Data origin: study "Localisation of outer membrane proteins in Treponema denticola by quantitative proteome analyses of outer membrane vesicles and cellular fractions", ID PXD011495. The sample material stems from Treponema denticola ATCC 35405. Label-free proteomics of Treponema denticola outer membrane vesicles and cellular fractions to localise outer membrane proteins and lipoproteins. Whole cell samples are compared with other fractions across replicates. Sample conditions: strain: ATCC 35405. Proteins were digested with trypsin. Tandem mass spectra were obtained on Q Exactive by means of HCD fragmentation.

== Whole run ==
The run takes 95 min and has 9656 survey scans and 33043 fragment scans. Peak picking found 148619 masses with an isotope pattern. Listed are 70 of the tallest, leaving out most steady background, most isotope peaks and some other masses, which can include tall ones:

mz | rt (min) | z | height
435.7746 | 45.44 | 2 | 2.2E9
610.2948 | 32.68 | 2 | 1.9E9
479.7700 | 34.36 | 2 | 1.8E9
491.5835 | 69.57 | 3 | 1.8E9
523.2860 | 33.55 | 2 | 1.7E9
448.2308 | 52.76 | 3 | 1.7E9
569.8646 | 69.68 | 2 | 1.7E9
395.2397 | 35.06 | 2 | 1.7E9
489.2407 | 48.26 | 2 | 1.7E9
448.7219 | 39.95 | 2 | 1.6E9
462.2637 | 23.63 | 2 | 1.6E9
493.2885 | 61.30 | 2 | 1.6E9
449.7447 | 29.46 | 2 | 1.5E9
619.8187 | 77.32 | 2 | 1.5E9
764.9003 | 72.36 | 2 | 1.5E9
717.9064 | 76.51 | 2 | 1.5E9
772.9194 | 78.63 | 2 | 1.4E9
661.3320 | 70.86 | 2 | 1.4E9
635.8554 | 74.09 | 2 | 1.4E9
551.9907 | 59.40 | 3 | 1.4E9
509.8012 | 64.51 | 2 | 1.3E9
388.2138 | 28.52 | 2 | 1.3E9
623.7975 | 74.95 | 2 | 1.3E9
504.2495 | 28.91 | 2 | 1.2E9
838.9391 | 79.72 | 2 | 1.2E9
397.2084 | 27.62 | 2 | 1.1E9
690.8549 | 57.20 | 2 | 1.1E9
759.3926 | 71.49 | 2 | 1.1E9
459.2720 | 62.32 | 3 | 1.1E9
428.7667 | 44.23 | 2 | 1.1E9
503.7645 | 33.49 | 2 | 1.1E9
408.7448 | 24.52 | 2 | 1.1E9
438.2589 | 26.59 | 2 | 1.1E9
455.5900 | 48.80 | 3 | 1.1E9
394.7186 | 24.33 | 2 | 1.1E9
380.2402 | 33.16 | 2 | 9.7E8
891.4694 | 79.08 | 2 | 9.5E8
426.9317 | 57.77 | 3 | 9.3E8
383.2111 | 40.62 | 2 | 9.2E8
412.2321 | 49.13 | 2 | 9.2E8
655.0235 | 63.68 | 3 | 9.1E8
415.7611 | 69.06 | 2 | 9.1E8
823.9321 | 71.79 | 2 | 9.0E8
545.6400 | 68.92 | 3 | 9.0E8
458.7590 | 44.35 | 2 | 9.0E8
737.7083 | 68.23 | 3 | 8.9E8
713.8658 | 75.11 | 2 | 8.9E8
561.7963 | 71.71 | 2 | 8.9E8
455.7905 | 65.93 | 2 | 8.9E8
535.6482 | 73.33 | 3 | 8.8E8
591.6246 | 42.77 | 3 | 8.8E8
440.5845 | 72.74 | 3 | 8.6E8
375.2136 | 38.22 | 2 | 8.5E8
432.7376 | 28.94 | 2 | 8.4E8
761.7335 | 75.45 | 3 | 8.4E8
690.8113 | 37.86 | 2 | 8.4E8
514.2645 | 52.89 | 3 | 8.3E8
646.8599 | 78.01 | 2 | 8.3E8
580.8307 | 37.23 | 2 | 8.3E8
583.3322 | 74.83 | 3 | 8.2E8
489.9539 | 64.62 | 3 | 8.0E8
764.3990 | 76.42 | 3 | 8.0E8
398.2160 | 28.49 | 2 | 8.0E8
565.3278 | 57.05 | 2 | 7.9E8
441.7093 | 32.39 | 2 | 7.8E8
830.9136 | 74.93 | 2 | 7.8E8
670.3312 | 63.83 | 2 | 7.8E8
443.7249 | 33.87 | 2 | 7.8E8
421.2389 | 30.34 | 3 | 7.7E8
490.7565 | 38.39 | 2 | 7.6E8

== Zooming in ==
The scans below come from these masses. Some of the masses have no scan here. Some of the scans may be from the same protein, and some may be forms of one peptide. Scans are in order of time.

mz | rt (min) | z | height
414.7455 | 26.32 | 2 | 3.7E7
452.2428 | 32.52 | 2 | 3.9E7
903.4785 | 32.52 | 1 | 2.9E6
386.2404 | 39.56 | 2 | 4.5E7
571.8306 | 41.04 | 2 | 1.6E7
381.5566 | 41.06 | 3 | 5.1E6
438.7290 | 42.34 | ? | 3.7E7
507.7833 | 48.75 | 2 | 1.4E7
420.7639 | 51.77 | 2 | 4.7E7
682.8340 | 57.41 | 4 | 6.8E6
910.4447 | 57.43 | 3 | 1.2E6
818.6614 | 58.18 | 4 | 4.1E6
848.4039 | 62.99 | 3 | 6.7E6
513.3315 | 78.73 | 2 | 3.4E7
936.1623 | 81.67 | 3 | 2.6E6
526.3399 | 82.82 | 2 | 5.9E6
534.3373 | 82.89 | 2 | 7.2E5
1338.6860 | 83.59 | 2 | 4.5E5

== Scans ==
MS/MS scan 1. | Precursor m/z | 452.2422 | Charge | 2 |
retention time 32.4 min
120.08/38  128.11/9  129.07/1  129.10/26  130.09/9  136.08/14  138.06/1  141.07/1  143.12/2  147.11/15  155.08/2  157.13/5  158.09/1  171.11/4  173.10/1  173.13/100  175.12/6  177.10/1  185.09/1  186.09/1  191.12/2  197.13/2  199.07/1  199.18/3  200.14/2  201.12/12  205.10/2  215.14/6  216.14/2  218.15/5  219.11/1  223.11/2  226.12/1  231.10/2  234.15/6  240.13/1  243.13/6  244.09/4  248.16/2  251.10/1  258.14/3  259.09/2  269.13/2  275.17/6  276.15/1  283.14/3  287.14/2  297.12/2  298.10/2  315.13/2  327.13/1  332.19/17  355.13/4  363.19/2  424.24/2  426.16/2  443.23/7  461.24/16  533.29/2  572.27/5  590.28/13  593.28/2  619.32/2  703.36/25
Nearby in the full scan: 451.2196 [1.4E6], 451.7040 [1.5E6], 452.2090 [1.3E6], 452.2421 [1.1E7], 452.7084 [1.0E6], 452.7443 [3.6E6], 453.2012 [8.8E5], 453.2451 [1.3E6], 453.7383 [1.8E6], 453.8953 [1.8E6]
Peak identities: y1 = 147.11, y2 = 218.15, y3 = 275.17, y4 = 332.19, y5 = 461.24, y6 = 590.28, y7 = 703.36, b2 = 201.12, y1-H2O = 129.10, y1-NH3 = 130.09, y2-H2O = 200.14, y3-NH3 = 258.14, y5-H2O = 443.23, y6-H2O = 572.27, a2 = 173.13, int(GA) = 129.07, int(GGA) = 186.09, int(LE-CO) = 215.14, int(EE-CO) = 231.10, int(LE) = 243.13, int(EGG) = 244.09, int(EE) = 259.09, int(EGGA) = 315.13
Suggested sequence: SILEEGGAK (0.99)

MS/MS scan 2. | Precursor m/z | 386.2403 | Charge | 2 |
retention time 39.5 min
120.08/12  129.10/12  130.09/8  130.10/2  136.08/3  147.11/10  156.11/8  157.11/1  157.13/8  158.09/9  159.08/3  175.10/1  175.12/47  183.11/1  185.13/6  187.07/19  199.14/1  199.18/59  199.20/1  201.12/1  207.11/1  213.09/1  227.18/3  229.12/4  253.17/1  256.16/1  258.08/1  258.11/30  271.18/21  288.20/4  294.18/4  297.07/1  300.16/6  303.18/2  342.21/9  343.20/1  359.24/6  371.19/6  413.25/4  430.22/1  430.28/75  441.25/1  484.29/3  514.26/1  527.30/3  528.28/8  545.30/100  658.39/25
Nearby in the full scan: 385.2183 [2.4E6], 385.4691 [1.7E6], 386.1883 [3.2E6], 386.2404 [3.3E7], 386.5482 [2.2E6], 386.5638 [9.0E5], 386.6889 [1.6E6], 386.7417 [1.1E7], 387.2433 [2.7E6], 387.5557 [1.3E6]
Peak identities: y1 = 175.12, y2 = 288.20, y3 = 359.24, y4 = 430.28, y5 = 545.30, y6 = 658.39, b2 = 227.18, y1-H2O = 157.11, y1-NH3 = 158.09, y2-NH3 = 271.18, y3-NH3 = 342.21, y4-NH3 = 413.25, y5-H2O = 527.30, y5-NH3 = 528.28, a2 = 199.18, int(AI-CO) = 157.13, int(DA-CO) = 159.08, int(AI) = 185.13, int(DA) = 187.07, int(ID-CO) = 201.12, int(ID) = 229.12, int(AAI) = 256.16, int(DAA) = 258.11, int(IDA) = 300.16, int(IDAA) = 371.19
Suggested sequence: IIDAAIR (0.99)

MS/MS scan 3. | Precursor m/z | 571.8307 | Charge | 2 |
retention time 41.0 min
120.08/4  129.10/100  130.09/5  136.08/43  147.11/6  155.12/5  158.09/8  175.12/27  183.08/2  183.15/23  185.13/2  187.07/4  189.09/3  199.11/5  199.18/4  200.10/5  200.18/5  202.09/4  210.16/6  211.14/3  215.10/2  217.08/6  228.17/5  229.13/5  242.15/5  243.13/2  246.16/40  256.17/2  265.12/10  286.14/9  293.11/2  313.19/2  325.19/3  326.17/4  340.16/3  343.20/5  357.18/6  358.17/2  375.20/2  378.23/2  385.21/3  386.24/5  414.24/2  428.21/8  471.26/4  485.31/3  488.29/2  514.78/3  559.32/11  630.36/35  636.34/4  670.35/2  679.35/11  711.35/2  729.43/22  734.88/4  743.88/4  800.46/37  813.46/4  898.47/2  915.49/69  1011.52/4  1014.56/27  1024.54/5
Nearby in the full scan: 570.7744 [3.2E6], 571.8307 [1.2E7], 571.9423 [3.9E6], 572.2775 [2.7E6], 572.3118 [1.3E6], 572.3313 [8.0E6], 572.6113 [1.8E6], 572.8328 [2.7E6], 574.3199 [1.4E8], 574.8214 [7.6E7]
Peak identities: y1 = 175.12, y2 = 246.16, y3 = 375.20, y4 = 488.29, y5 = 559.32, y6 = 630.36, y7 = 729.43, y8 = 800.46, y9 = 915.49, y10 = 1014.56, b2 = 228.17, b3 = 343.20, b4 = 414.24, y1-NH3 = 158.09, y2-NH3 = 229.13, y3-NH3 = 358.17, y4-NH3 = 471.26, y9-NH3 = 898.47, b2-H2O = 210.16, b2-NH3 = 211.14, b3-H2O = 325.19, b3-NH3 = 326.17, a2 = 200.18, a4 = 386.24, int(AI) = 185.13, int(DA) = 187.07, int(VD) = 215.10, int(AVA) = 242.15, int(IE) = 243.13, int(AAI) = 256.17, int(VDA) = 286.14, int(AVAA) = 313.19, int(DAVA) = 357.18, int(VDAV) = 385.21
Suggested sequence: KVDAVAAIEAR (0.99)

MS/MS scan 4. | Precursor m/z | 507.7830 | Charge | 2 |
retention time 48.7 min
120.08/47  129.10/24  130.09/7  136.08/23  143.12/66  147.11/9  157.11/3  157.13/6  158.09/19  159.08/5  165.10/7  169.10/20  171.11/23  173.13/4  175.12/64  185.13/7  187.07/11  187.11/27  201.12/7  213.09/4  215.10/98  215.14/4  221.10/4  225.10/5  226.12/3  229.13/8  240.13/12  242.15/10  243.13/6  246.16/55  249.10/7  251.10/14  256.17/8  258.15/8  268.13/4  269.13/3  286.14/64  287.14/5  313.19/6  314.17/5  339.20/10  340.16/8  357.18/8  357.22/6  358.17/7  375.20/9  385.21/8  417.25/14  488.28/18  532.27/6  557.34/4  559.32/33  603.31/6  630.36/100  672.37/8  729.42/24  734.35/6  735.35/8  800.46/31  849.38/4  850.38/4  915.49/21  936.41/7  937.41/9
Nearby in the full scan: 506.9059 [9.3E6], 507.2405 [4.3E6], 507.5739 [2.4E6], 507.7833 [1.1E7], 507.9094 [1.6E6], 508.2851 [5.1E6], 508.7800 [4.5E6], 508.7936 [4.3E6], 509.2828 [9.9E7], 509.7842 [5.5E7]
Against scan 3, the neutral mass is about 128.10 Da lighter. The peaks in common include scan 3's y2, y3, y4, y5, y6, y7, y8 and y9. Moved by the same mass: that scan's b3 to 215.10 (b2 here), b4 to 286.14 (b3 here).
Peak identities: y1 = 175.12, y2 = 246.16, y3 = 375.20, y4 = 488.28, y5 = 559.32, y6 = 630.36, y7 = 729.42, y8 = 800.46, y9 = 915.49, b2 = 215.10, b3 = 286.14, b4 = 385.21, y1-H2O = 157.11, y1-NH3 = 158.09, y2-NH3 = 229.13, y3-NH3 = 358.17, b3-H2O = 268.13, a2 = 187.11, a3 = 258.15, a4 = 357.22, int(AI-CO) = 157.13, int(DA-CO) = 159.08, int(AI) = 185.13, int(DA) = 187.07, int(IE-CO) = 215.14, int(AVA) = 242.15, int(IE) = 243.13, int(AAI) = 256.17, int(AVAA) = 313.19, int(AIE) = 314.17, int(DAVA) = 357.18
Suggested sequence: VDAVAAIEAR (0.99)
Probable co-eluting peptide: AVFQHSDMADLER, 3+, precursor 506.91. Ions: b2 = 171.11, y3 = 417.25, y4 = 532.27, y5 = 603.31, y7 = 849.38, y8 = 936.41

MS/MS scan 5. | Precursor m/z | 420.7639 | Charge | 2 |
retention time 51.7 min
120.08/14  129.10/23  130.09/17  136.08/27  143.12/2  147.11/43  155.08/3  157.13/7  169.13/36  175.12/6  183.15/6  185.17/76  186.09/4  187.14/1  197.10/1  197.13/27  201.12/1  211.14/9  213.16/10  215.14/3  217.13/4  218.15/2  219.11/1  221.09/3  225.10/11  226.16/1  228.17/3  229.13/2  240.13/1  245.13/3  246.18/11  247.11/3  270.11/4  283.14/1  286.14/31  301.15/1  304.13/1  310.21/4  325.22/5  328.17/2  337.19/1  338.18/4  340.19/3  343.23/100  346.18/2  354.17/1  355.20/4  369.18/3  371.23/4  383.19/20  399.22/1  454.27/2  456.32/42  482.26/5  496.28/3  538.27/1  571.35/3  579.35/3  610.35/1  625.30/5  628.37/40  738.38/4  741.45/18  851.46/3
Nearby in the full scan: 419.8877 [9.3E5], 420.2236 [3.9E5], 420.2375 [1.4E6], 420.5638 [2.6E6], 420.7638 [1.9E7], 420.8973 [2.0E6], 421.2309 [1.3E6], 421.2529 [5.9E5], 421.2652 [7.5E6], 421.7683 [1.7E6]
Peak identities: y1 = 147.11, y2 = 246.18, y3 = 343.23, y4 = 456.32, y5 = 571.35, y6 = 628.37, y7 = 741.45, y7^2+ = 371.23, b2 = 213.16, y1-H2O = 129.10, y1-NH3 = 130.09, y2-H2O = 228.17, y3-H2O = 325.22, y6-H2O = 610.35, a2 = 185.17, int(PV-CO) = 169.13, int(LP-CO) = 183.15, int(PV) = 197.13, int(LP) = 211.14, int(LGD) = 286.14, int(LPV) = 310.21, int(GDLP) = 383.19, int(LGDL) = 399.22
Suggested sequence: VLGDLPVK (0.99)

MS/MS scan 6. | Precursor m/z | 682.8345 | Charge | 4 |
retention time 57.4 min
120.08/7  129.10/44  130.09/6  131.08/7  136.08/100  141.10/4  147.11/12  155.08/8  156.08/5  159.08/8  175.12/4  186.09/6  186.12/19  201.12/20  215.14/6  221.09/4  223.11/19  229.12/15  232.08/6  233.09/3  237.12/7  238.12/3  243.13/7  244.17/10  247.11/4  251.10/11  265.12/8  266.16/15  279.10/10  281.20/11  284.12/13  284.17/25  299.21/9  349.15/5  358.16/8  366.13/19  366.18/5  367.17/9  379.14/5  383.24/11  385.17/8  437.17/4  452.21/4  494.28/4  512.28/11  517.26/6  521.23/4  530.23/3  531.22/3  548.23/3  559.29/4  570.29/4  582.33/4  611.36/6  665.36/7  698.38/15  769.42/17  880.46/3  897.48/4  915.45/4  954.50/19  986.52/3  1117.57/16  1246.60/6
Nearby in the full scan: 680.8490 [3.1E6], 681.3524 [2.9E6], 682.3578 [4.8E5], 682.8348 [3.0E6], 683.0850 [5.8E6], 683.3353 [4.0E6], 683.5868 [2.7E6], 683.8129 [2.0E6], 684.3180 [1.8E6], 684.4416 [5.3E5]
Peak identities: y1 = 147.11, y2 = 284.17, y3 = 383.24, y4 = 512.28, y5 = 611.36, y6 = 698.38, y7 = 769.42, y8 = 897.48, y9 = 954.50, y10 = 1117.57, y10^2+ = 559.29, y11 = 1246.60, b2 = 186.12, b3 = 299.21, b6 = 582.33, y1-H2O = 129.10, y1-NH3 = 130.09, y2-H2O = 266.16, y4-H2O = 494.28, y8-NH3 = 880.46, b3-H2O = 281.20, b3-H2O^2+ = 141.10, b7-H2O = 665.36, int(SA-CO) = 131.08, int(PG) = 155.08, int(SA) = 159.08, int(GQ) = 186.09, int(DL-CO) = 201.12, int(LE-CO) = 215.14, int(YG) = 221.09, int(YS-CO) = 223.11, int(DL) = 229.12, int(YS-H2O) = 233.09, int(TY-CO) = 237.12, int(LE) = 243.13, int(TY-H2O) = 247.11, int(YS) = 251.10, int(TY) = 265.12, int(YD) = 279.10, int(PGE) = 284.12, int(YGQ) = 349.15, int(DLE) = 358.16, int(SYD) = 366.13, int(EVH) = 366.18, int(PGET) = 385.17, int(ASYD) = 437.17, int(YDLE) = 521.23, imm. Y = 136.08
Suggested sequence: GKLPGETYSASYDLEYGQASVEVHK (0.99)

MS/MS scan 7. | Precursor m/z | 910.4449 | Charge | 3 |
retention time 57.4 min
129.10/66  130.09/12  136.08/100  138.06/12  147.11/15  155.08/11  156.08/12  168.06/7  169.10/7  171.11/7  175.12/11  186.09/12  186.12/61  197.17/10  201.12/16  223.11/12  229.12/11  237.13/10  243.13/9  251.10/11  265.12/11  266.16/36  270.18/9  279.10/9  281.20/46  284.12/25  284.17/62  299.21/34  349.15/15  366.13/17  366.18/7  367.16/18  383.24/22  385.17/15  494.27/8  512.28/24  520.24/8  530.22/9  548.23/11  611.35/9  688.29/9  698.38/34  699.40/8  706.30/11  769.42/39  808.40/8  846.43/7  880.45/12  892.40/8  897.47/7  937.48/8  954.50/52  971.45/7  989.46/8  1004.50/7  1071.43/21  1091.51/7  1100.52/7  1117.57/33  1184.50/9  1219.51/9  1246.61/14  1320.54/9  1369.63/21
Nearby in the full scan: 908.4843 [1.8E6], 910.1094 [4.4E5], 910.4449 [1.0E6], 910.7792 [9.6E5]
Peak identities: y1 = 147.11, y2 = 284.17, y3 = 383.24, y4 = 512.28, y5 = 611.35, y6 = 698.38, y7 = 769.42, y8 = 897.47, y9 = 954.50, y10 = 1117.57, y11 = 1246.61, b2 = 186.12, b3 = 299.21, b13 = 1369.63, y1-H2O = 129.10, y1-NH3 = 130.09, y2-H2O = 266.16, y4-H2O = 494.27, y8-NH3 = 880.45, y9-NH3 = 937.48, b2-NH3 = 169.10, b3-H2O = 281.20, b18-H2O^2+ = 971.45, int(PG) = 155.08, int(GQ) = 186.09, int(DL-CO) = 201.12, int(YS-CO) = 223.11, int(DL) = 229.12, int(VH) = 237.13, int(LE) = 243.13, int(YS) = 251.10, int(TY) = 265.12, int(YD) = 279.10, int(PGE) = 284.12, int(YGQ) = 349.15, int(SYD) = 366.13, int(EVH) = 366.18, int(PGET) = 385.17, int(PGETY) = 548.23, imm. Y = 136.08
Suggested sequence: GKLPGETYSASYDLEYGQASVEVHK isolated at M+1 (0.99)

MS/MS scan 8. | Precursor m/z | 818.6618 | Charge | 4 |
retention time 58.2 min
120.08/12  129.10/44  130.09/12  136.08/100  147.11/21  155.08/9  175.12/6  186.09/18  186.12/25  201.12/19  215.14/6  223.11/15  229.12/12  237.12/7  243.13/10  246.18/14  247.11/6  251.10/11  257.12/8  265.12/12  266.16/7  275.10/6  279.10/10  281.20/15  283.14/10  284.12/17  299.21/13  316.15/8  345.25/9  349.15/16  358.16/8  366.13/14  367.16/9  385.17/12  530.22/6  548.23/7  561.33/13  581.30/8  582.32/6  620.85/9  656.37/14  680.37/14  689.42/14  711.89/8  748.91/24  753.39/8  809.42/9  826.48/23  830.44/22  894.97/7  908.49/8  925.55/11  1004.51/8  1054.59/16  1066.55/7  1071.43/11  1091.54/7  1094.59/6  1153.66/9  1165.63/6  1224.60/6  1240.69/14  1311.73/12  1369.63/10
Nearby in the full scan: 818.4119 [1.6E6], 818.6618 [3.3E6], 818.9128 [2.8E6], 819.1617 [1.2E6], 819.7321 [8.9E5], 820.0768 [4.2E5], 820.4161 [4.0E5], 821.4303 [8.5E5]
Peak identities: y1 = 147.11, y2 = 246.18, y3 = 345.25, y5 = 561.33, y6 = 689.42, y7 = 826.48, y8 = 925.55, y9 = 1054.59, y10 = 1153.66, y11 = 1240.69, y11^2+ = 620.85, y12 = 1311.73, y12^2+ = 656.37, y14^2+ = 748.91, y15^2+ = 830.44, y16^2+ = 894.97, b2 = 186.12, b3 = 299.21, b6 = 582.32, b10 = 1004.51, b11 = 1091.54, b13 = 1369.63, y1-H2O = 129.10, y1-NH3 = 130.09, y13-NH3^2+ = 711.89, b3-H2O = 281.20, int(PG) = 155.08, int(GQ) = 186.09, int(DL-CO) = 201.12, int(LE-CO) = 215.14, int(YS-CO) = 223.11, int(DL) = 229.12, int(TY-CO) = 237.12, int(LE) = 243.13, int(TY-H2O) = 247.11, int(YS) = 251.10, int(GQA) = 257.12, int(TY) = 265.12, int(HK) = 266.16, int(YD) = 279.10, int(PGE) = 284.12, int(SVE) = 316.15, int(YGQ) = 349.15, int(DLE) = 358.16, int(SYD) = 366.13, int(PGET) = 385.17, int(PGETY) = 548.23, imm. Y = 136.08
Suggested sequence: GKLPGETYSASYDLEYGQASVEVHKTDVVK isolated at M+1 (0.99)

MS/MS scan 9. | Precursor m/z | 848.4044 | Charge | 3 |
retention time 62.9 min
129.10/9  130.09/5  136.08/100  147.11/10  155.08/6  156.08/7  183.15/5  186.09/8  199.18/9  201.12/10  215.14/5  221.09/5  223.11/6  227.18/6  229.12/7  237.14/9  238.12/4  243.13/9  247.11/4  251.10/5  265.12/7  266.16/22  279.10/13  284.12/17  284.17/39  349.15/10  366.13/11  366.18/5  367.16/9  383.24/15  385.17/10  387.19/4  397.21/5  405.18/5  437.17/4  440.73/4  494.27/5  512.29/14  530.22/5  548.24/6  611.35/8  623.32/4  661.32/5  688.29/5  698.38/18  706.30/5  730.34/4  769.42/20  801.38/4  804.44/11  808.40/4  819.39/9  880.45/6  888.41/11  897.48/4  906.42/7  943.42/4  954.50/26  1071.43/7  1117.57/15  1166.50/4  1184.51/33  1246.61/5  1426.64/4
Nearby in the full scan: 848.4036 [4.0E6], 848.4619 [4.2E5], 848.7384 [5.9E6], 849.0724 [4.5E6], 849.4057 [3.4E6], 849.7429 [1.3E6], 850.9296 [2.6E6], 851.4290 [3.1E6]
Compared with scan 6, this peptide measures about 185.12 Da lighter. Recurring here: scan 6's y4, y5, y6, y7, y8, y9, y10 and y11. Shifted by that mass: that scan's b6 to 397.21 (b4 here).
Peak identities: y1 = 147.11, y2 = 284.17, y3 = 383.24, y4 = 512.29, y5 = 611.35, y6 = 698.38, y7 = 769.42, y8 = 897.48, y9 = 954.50, y10 = 1117.57, y11 = 1246.61, b4 = 397.21, b6 = 661.32, b8 = 819.39, b9 = 906.42, b11 = 1184.51, b13 = 1426.64, y1-H2O = 129.10, y1-NH3 = 130.09, y2-H2O = 266.16, y4-H2O = 494.27, y8-NH3 = 880.45, y8-NH3^2+ = 440.73, b7-H2O = 730.34, b8-H2O = 801.38, b9-H2O = 888.41, b11-H2O = 1166.50, a2 = 183.15, int(PG) = 155.08, int(GQ) = 186.09, int(DL-CO) = 201.12, int(LE-CO) = 215.14, int(YG) = 221.09, int(YS-CO) = 223.11, int(DL) = 229.12, int(VH) = 237.14, int(LE) = 243.13, int(TY-H2O) = 247.11, int(YS) = 251.10, int(TY) = 265.12, int(YD) = 279.10, int(PGE) = 284.12, int(YGQ) = 349.15, int(SYD) = 366.13, int(EVH) = 366.18, int(PGET) = 385.17, int(ASVE) = 387.19, int(ASYD) = 437.17, int(PGETY) = 548.24, imm. Y = 136.08
Suggested sequence: LPGETYSASYDLEYGQASVEVHK (0.98)

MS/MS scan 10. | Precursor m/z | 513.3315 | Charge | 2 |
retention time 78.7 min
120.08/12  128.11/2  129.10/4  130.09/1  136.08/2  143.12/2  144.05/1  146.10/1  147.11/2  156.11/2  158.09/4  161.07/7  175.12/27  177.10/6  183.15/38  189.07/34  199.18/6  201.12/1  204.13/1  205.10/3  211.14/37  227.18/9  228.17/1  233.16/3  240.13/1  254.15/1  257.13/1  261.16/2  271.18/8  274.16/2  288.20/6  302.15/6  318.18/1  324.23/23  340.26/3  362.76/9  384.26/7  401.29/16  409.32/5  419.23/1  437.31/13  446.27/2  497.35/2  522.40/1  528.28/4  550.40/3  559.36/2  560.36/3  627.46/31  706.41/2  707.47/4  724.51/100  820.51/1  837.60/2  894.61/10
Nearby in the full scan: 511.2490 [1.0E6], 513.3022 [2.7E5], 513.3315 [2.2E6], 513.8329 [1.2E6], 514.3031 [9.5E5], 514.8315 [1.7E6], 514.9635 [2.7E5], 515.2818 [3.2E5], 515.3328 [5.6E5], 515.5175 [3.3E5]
Peak identities: y1 = 175.12, y2 = 288.20, y3 = 401.29, y5 = 627.46, y6 = 724.51, y6^2+ = 362.76, y7 = 837.60, y8 = 894.61, b2 = 189.07, b3 = 302.15, y1-NH3 = 158.09, y2-NH3 = 271.18, y3-NH3 = 384.26, y4-NH3 = 497.35, a2 = 161.07, a3 = 274.16, int(IP-CO) = 183.15, int(LI-CO) = 199.18, int(IP) = 211.14, int(LI) = 227.18, int(IPL) = 324.23, int(LIL) = 340.26, int(IPLI) = 437.31, int(PLILI) = 550.40
Suggested sequence: MGIPLILIR (0.99)

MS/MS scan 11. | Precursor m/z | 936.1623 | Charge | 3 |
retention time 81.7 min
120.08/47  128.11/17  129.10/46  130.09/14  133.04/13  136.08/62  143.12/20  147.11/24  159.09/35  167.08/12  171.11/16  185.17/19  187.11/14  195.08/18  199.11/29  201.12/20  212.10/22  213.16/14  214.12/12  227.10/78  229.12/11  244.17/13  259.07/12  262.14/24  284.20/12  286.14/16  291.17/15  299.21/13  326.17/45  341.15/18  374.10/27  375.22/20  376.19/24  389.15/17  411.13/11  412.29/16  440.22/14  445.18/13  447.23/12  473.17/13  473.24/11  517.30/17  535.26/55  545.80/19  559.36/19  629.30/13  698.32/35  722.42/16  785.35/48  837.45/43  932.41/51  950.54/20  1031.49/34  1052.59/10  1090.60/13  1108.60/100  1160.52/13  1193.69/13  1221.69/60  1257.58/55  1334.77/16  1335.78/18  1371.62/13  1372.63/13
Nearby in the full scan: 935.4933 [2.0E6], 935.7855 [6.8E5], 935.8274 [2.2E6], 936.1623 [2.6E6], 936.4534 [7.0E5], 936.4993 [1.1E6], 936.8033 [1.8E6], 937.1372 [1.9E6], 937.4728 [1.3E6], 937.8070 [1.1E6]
Peak identities: y1 = 147.11, y2 = 262.14, y3 = 375.22, y4 = 535.26, y5 = 698.32, y6 = 785.35, y7 = 932.41, y8 = 1031.49, y9 = 1160.52, y10 = 1257.58, y10^2+ = 629.30, y11 = 1371.62, b3 = 299.21, b4 = 412.29, b5 = 559.36, b6 = 722.42, b7 = 837.45, b8 = 950.54, b10 = 1108.60, b11 = 1221.69, b12 = 1334.77, y1-H2O = 129.10, y1-NH3 = 130.09, y5-NH3^2+ = 341.15, b10-H2O = 1090.60, b10-H2O^2+ = 545.80, a11 = 1193.69, int(GI-CO) = 143.12, int(GI) = 171.11, int(LV-CO) = 185.17, int(PE-CO) = 199.11, int(DI-CO) = 201.12, int(NP) = 212.10, int(LV) = 213.16, int(VN) = 214.12, int(PE) = 227.10, int(DI) = 229.12, int(GIL) = 284.20, int(PEV) = 326.17, int(EVF) = 376.19, int(C(+57.02)LD) = 389.15, int(SYC(+57.02)) = 411.13, int(VNPE) = 440.22, int(PEVF) = 473.24, imm. F = 120.08, imm. C(cam) = 133.04, imm. Y = 136.08, b12 isotope = 1335.78, y11 isotope = 1372.63
Suggested sequence: KGILFYDITGILVNPEVFSYC(+57.02)LDK isolated at M+2 (0.99)

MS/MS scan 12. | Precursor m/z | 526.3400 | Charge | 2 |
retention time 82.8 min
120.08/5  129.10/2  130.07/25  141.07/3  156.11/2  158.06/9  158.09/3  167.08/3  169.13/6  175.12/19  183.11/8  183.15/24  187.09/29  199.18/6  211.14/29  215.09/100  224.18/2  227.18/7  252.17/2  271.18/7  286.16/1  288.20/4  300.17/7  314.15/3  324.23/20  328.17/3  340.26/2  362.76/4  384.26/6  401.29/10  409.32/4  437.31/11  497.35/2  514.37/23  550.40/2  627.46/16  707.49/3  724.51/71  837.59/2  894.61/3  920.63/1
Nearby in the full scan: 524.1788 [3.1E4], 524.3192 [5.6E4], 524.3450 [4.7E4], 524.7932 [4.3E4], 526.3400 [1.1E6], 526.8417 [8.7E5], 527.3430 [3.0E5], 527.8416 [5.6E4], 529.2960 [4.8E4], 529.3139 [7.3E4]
Relative to scan 10, the neutral mass is about 26.02 Da heavier. Recurring here: scan 10's y1, y2, y3, y5, y6, y6^2+, y7 and y8. Shifted by that mass: that scan's b2 to 215.09, b3 to 328.17.
Peak identities: y1 = 175.12, y2 = 288.20, y3 = 401.29, y4 = 514.37, y5 = 627.46, y6 = 724.51, y6^2+ = 362.76, y7 = 837.59, y8 = 894.61, b1 = 158.06, b2 = 215.09, b3 = 328.17, y1-NH3 = 158.09, y2-NH3 = 271.18, y3-NH3 = 384.26, y4-NH3 = 497.35, y6-NH3 = 707.49, a1 = 130.07, a2 = 187.09, a3 = 300.17, int(IP-CO) = 183.15, int(LI-CO) = 199.18, int(IP) = 211.14, int(LI) = 227.18, int(IPL) = 324.23, int(LIL) = 340.26, int(IPLI) = 437.31, int(PLILI) = 550.40
Suggested sequence: (+26.02)-MGIPLILIR (0.90)

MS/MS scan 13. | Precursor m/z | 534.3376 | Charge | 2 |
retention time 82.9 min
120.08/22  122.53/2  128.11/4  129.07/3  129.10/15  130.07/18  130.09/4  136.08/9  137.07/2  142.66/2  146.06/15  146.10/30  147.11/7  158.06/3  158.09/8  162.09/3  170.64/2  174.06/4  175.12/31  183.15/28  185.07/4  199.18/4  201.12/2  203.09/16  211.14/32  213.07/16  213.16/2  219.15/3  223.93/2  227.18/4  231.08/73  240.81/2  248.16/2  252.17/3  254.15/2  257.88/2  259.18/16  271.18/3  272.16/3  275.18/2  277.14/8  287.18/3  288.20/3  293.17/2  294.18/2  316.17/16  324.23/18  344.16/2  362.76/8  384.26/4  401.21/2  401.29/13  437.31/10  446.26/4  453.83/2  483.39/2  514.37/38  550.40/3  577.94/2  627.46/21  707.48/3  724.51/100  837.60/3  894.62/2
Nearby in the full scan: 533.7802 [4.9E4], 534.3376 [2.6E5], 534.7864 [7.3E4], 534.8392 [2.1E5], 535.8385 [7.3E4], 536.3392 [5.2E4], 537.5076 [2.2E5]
Relative to scan 12, this peptide measures about 16.00 Da heavier. The peaks in common include that scan's y2, y3, y4, y5, y6, y6^2+, y7 and y8. Shifted by that mass: scan 12's b1 to 174.06, b2 to 231.08.
Peak identities: y1 = 175.12, y2 = 288.20, y3 = 401.29, y4 = 514.37, y5 = 627.46, y6 = 724.51, y6^2+ = 362.76, y7 = 837.60, y8 = 894.62, b1 = 174.06, b2 = 231.08, y1-NH3 = 158.09, y2-NH3 = 271.18, y3-NH3 = 384.26, y6-NH3 = 707.48, b2-H2O = 213.07, a1 = 146.06, a2 = 203.09, a3 = 316.17, int(IP-CO) = 183.15, int(LI-CO) = 199.18, int(IP) = 211.14, int(LI) = 227.18, int(IPL) = 324.23, int(IPLI) = 437.31, int(PLILI) = 550.40
Suggested sequence: (+26.02)-M(+15.99)GIPLILIR (0.90)

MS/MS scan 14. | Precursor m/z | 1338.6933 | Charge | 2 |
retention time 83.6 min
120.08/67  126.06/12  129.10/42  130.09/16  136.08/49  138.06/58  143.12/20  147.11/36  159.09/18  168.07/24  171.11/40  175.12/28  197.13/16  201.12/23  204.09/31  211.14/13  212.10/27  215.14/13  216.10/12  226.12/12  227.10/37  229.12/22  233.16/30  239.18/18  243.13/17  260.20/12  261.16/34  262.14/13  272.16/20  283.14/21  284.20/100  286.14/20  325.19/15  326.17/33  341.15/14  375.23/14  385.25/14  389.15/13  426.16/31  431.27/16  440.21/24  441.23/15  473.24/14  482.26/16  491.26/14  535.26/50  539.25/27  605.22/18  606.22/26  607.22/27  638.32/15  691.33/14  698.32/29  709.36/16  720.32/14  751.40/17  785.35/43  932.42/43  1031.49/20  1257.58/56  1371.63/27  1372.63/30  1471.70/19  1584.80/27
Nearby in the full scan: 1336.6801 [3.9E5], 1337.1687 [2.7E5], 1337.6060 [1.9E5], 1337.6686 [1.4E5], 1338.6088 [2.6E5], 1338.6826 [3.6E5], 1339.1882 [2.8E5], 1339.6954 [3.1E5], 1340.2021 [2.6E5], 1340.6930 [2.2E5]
Peak identities: y1 = 147.11, y2 = 262.14, y3 = 375.23, y4 = 535.26, y5 = 698.32, y6 = 785.35, y7 = 932.42, y8 = 1031.49, y10 = 1257.58, y11 = 1371.63, b2 = 171.11, b3 = 284.20, b4 = 431.27, b6 = 709.36, y1-H2O = 129.10, y1-NH3 = 130.09, a2 = 143.12, int(ITG) = 272.16, int(PEV) = 326.17, int(NPE) = 341.15, int(ITGI) = 385.25, int(FYD) = 426.16, int(VNPE) = 440.21, int(PEVF) = 473.24, int(LFYD) = 539.25, imm. F = 120.08, imm. Y = 136.08, y11 isotope = 1372.63
Suggested sequence: GILFYDITGILVNPEVFSYC(+57.02)LDK (0.99)

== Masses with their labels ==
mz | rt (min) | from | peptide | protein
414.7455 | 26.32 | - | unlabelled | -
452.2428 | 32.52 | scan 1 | SILEEGGAK | apt
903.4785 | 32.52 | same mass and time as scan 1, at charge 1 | SILEEGGAK | apt
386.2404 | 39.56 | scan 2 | IIDAAIR | apt
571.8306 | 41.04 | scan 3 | KVDAVAAIEAR | apt
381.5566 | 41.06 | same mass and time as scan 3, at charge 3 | KVDAVAAIEAR | apt
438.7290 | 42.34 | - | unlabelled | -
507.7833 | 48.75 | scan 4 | VDAVAAIEAR | apt
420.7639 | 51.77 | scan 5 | VLGDLPVK | apt
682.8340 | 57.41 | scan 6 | GKLPGETYSASYDLEYGQASVEVHK | apt
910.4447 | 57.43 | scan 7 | GKLPGETYSASYDLEYGQASVEVHK isolated at M+1 | apt
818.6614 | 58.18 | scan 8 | GKLPGETYSASYDLEYGQASVEVHKTDVVK isolated at M+1 | apt
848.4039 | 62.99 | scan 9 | LPGETYSASYDLEYGQASVEVHK | apt
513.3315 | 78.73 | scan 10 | MGIPLILIR | apt
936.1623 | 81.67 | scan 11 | KGILFYDITGILVNPEVFSYC(+57.02)LDK isolated at M+2 | apt
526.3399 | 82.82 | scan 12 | (+26.02)-MGIPLILIR | apt
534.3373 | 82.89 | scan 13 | (+26.02)-M(+15.99)GIPLILIR | apt
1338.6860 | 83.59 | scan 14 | GILFYDITGILVNPEVFSYC(+57.02)LDK | apt

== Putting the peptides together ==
- Scans 1, 2, 3, 4, 5, 6, 7, 8, 9, 10, 11, 12, 13 and 14: 11 peptides of Adenine phosphoribosyltransferase (apt, Q73M27). These scans cover residues 17-23, 31-54, 63-73, 85-93, 96-125, 147-155 and 173-180 of its 190 residues.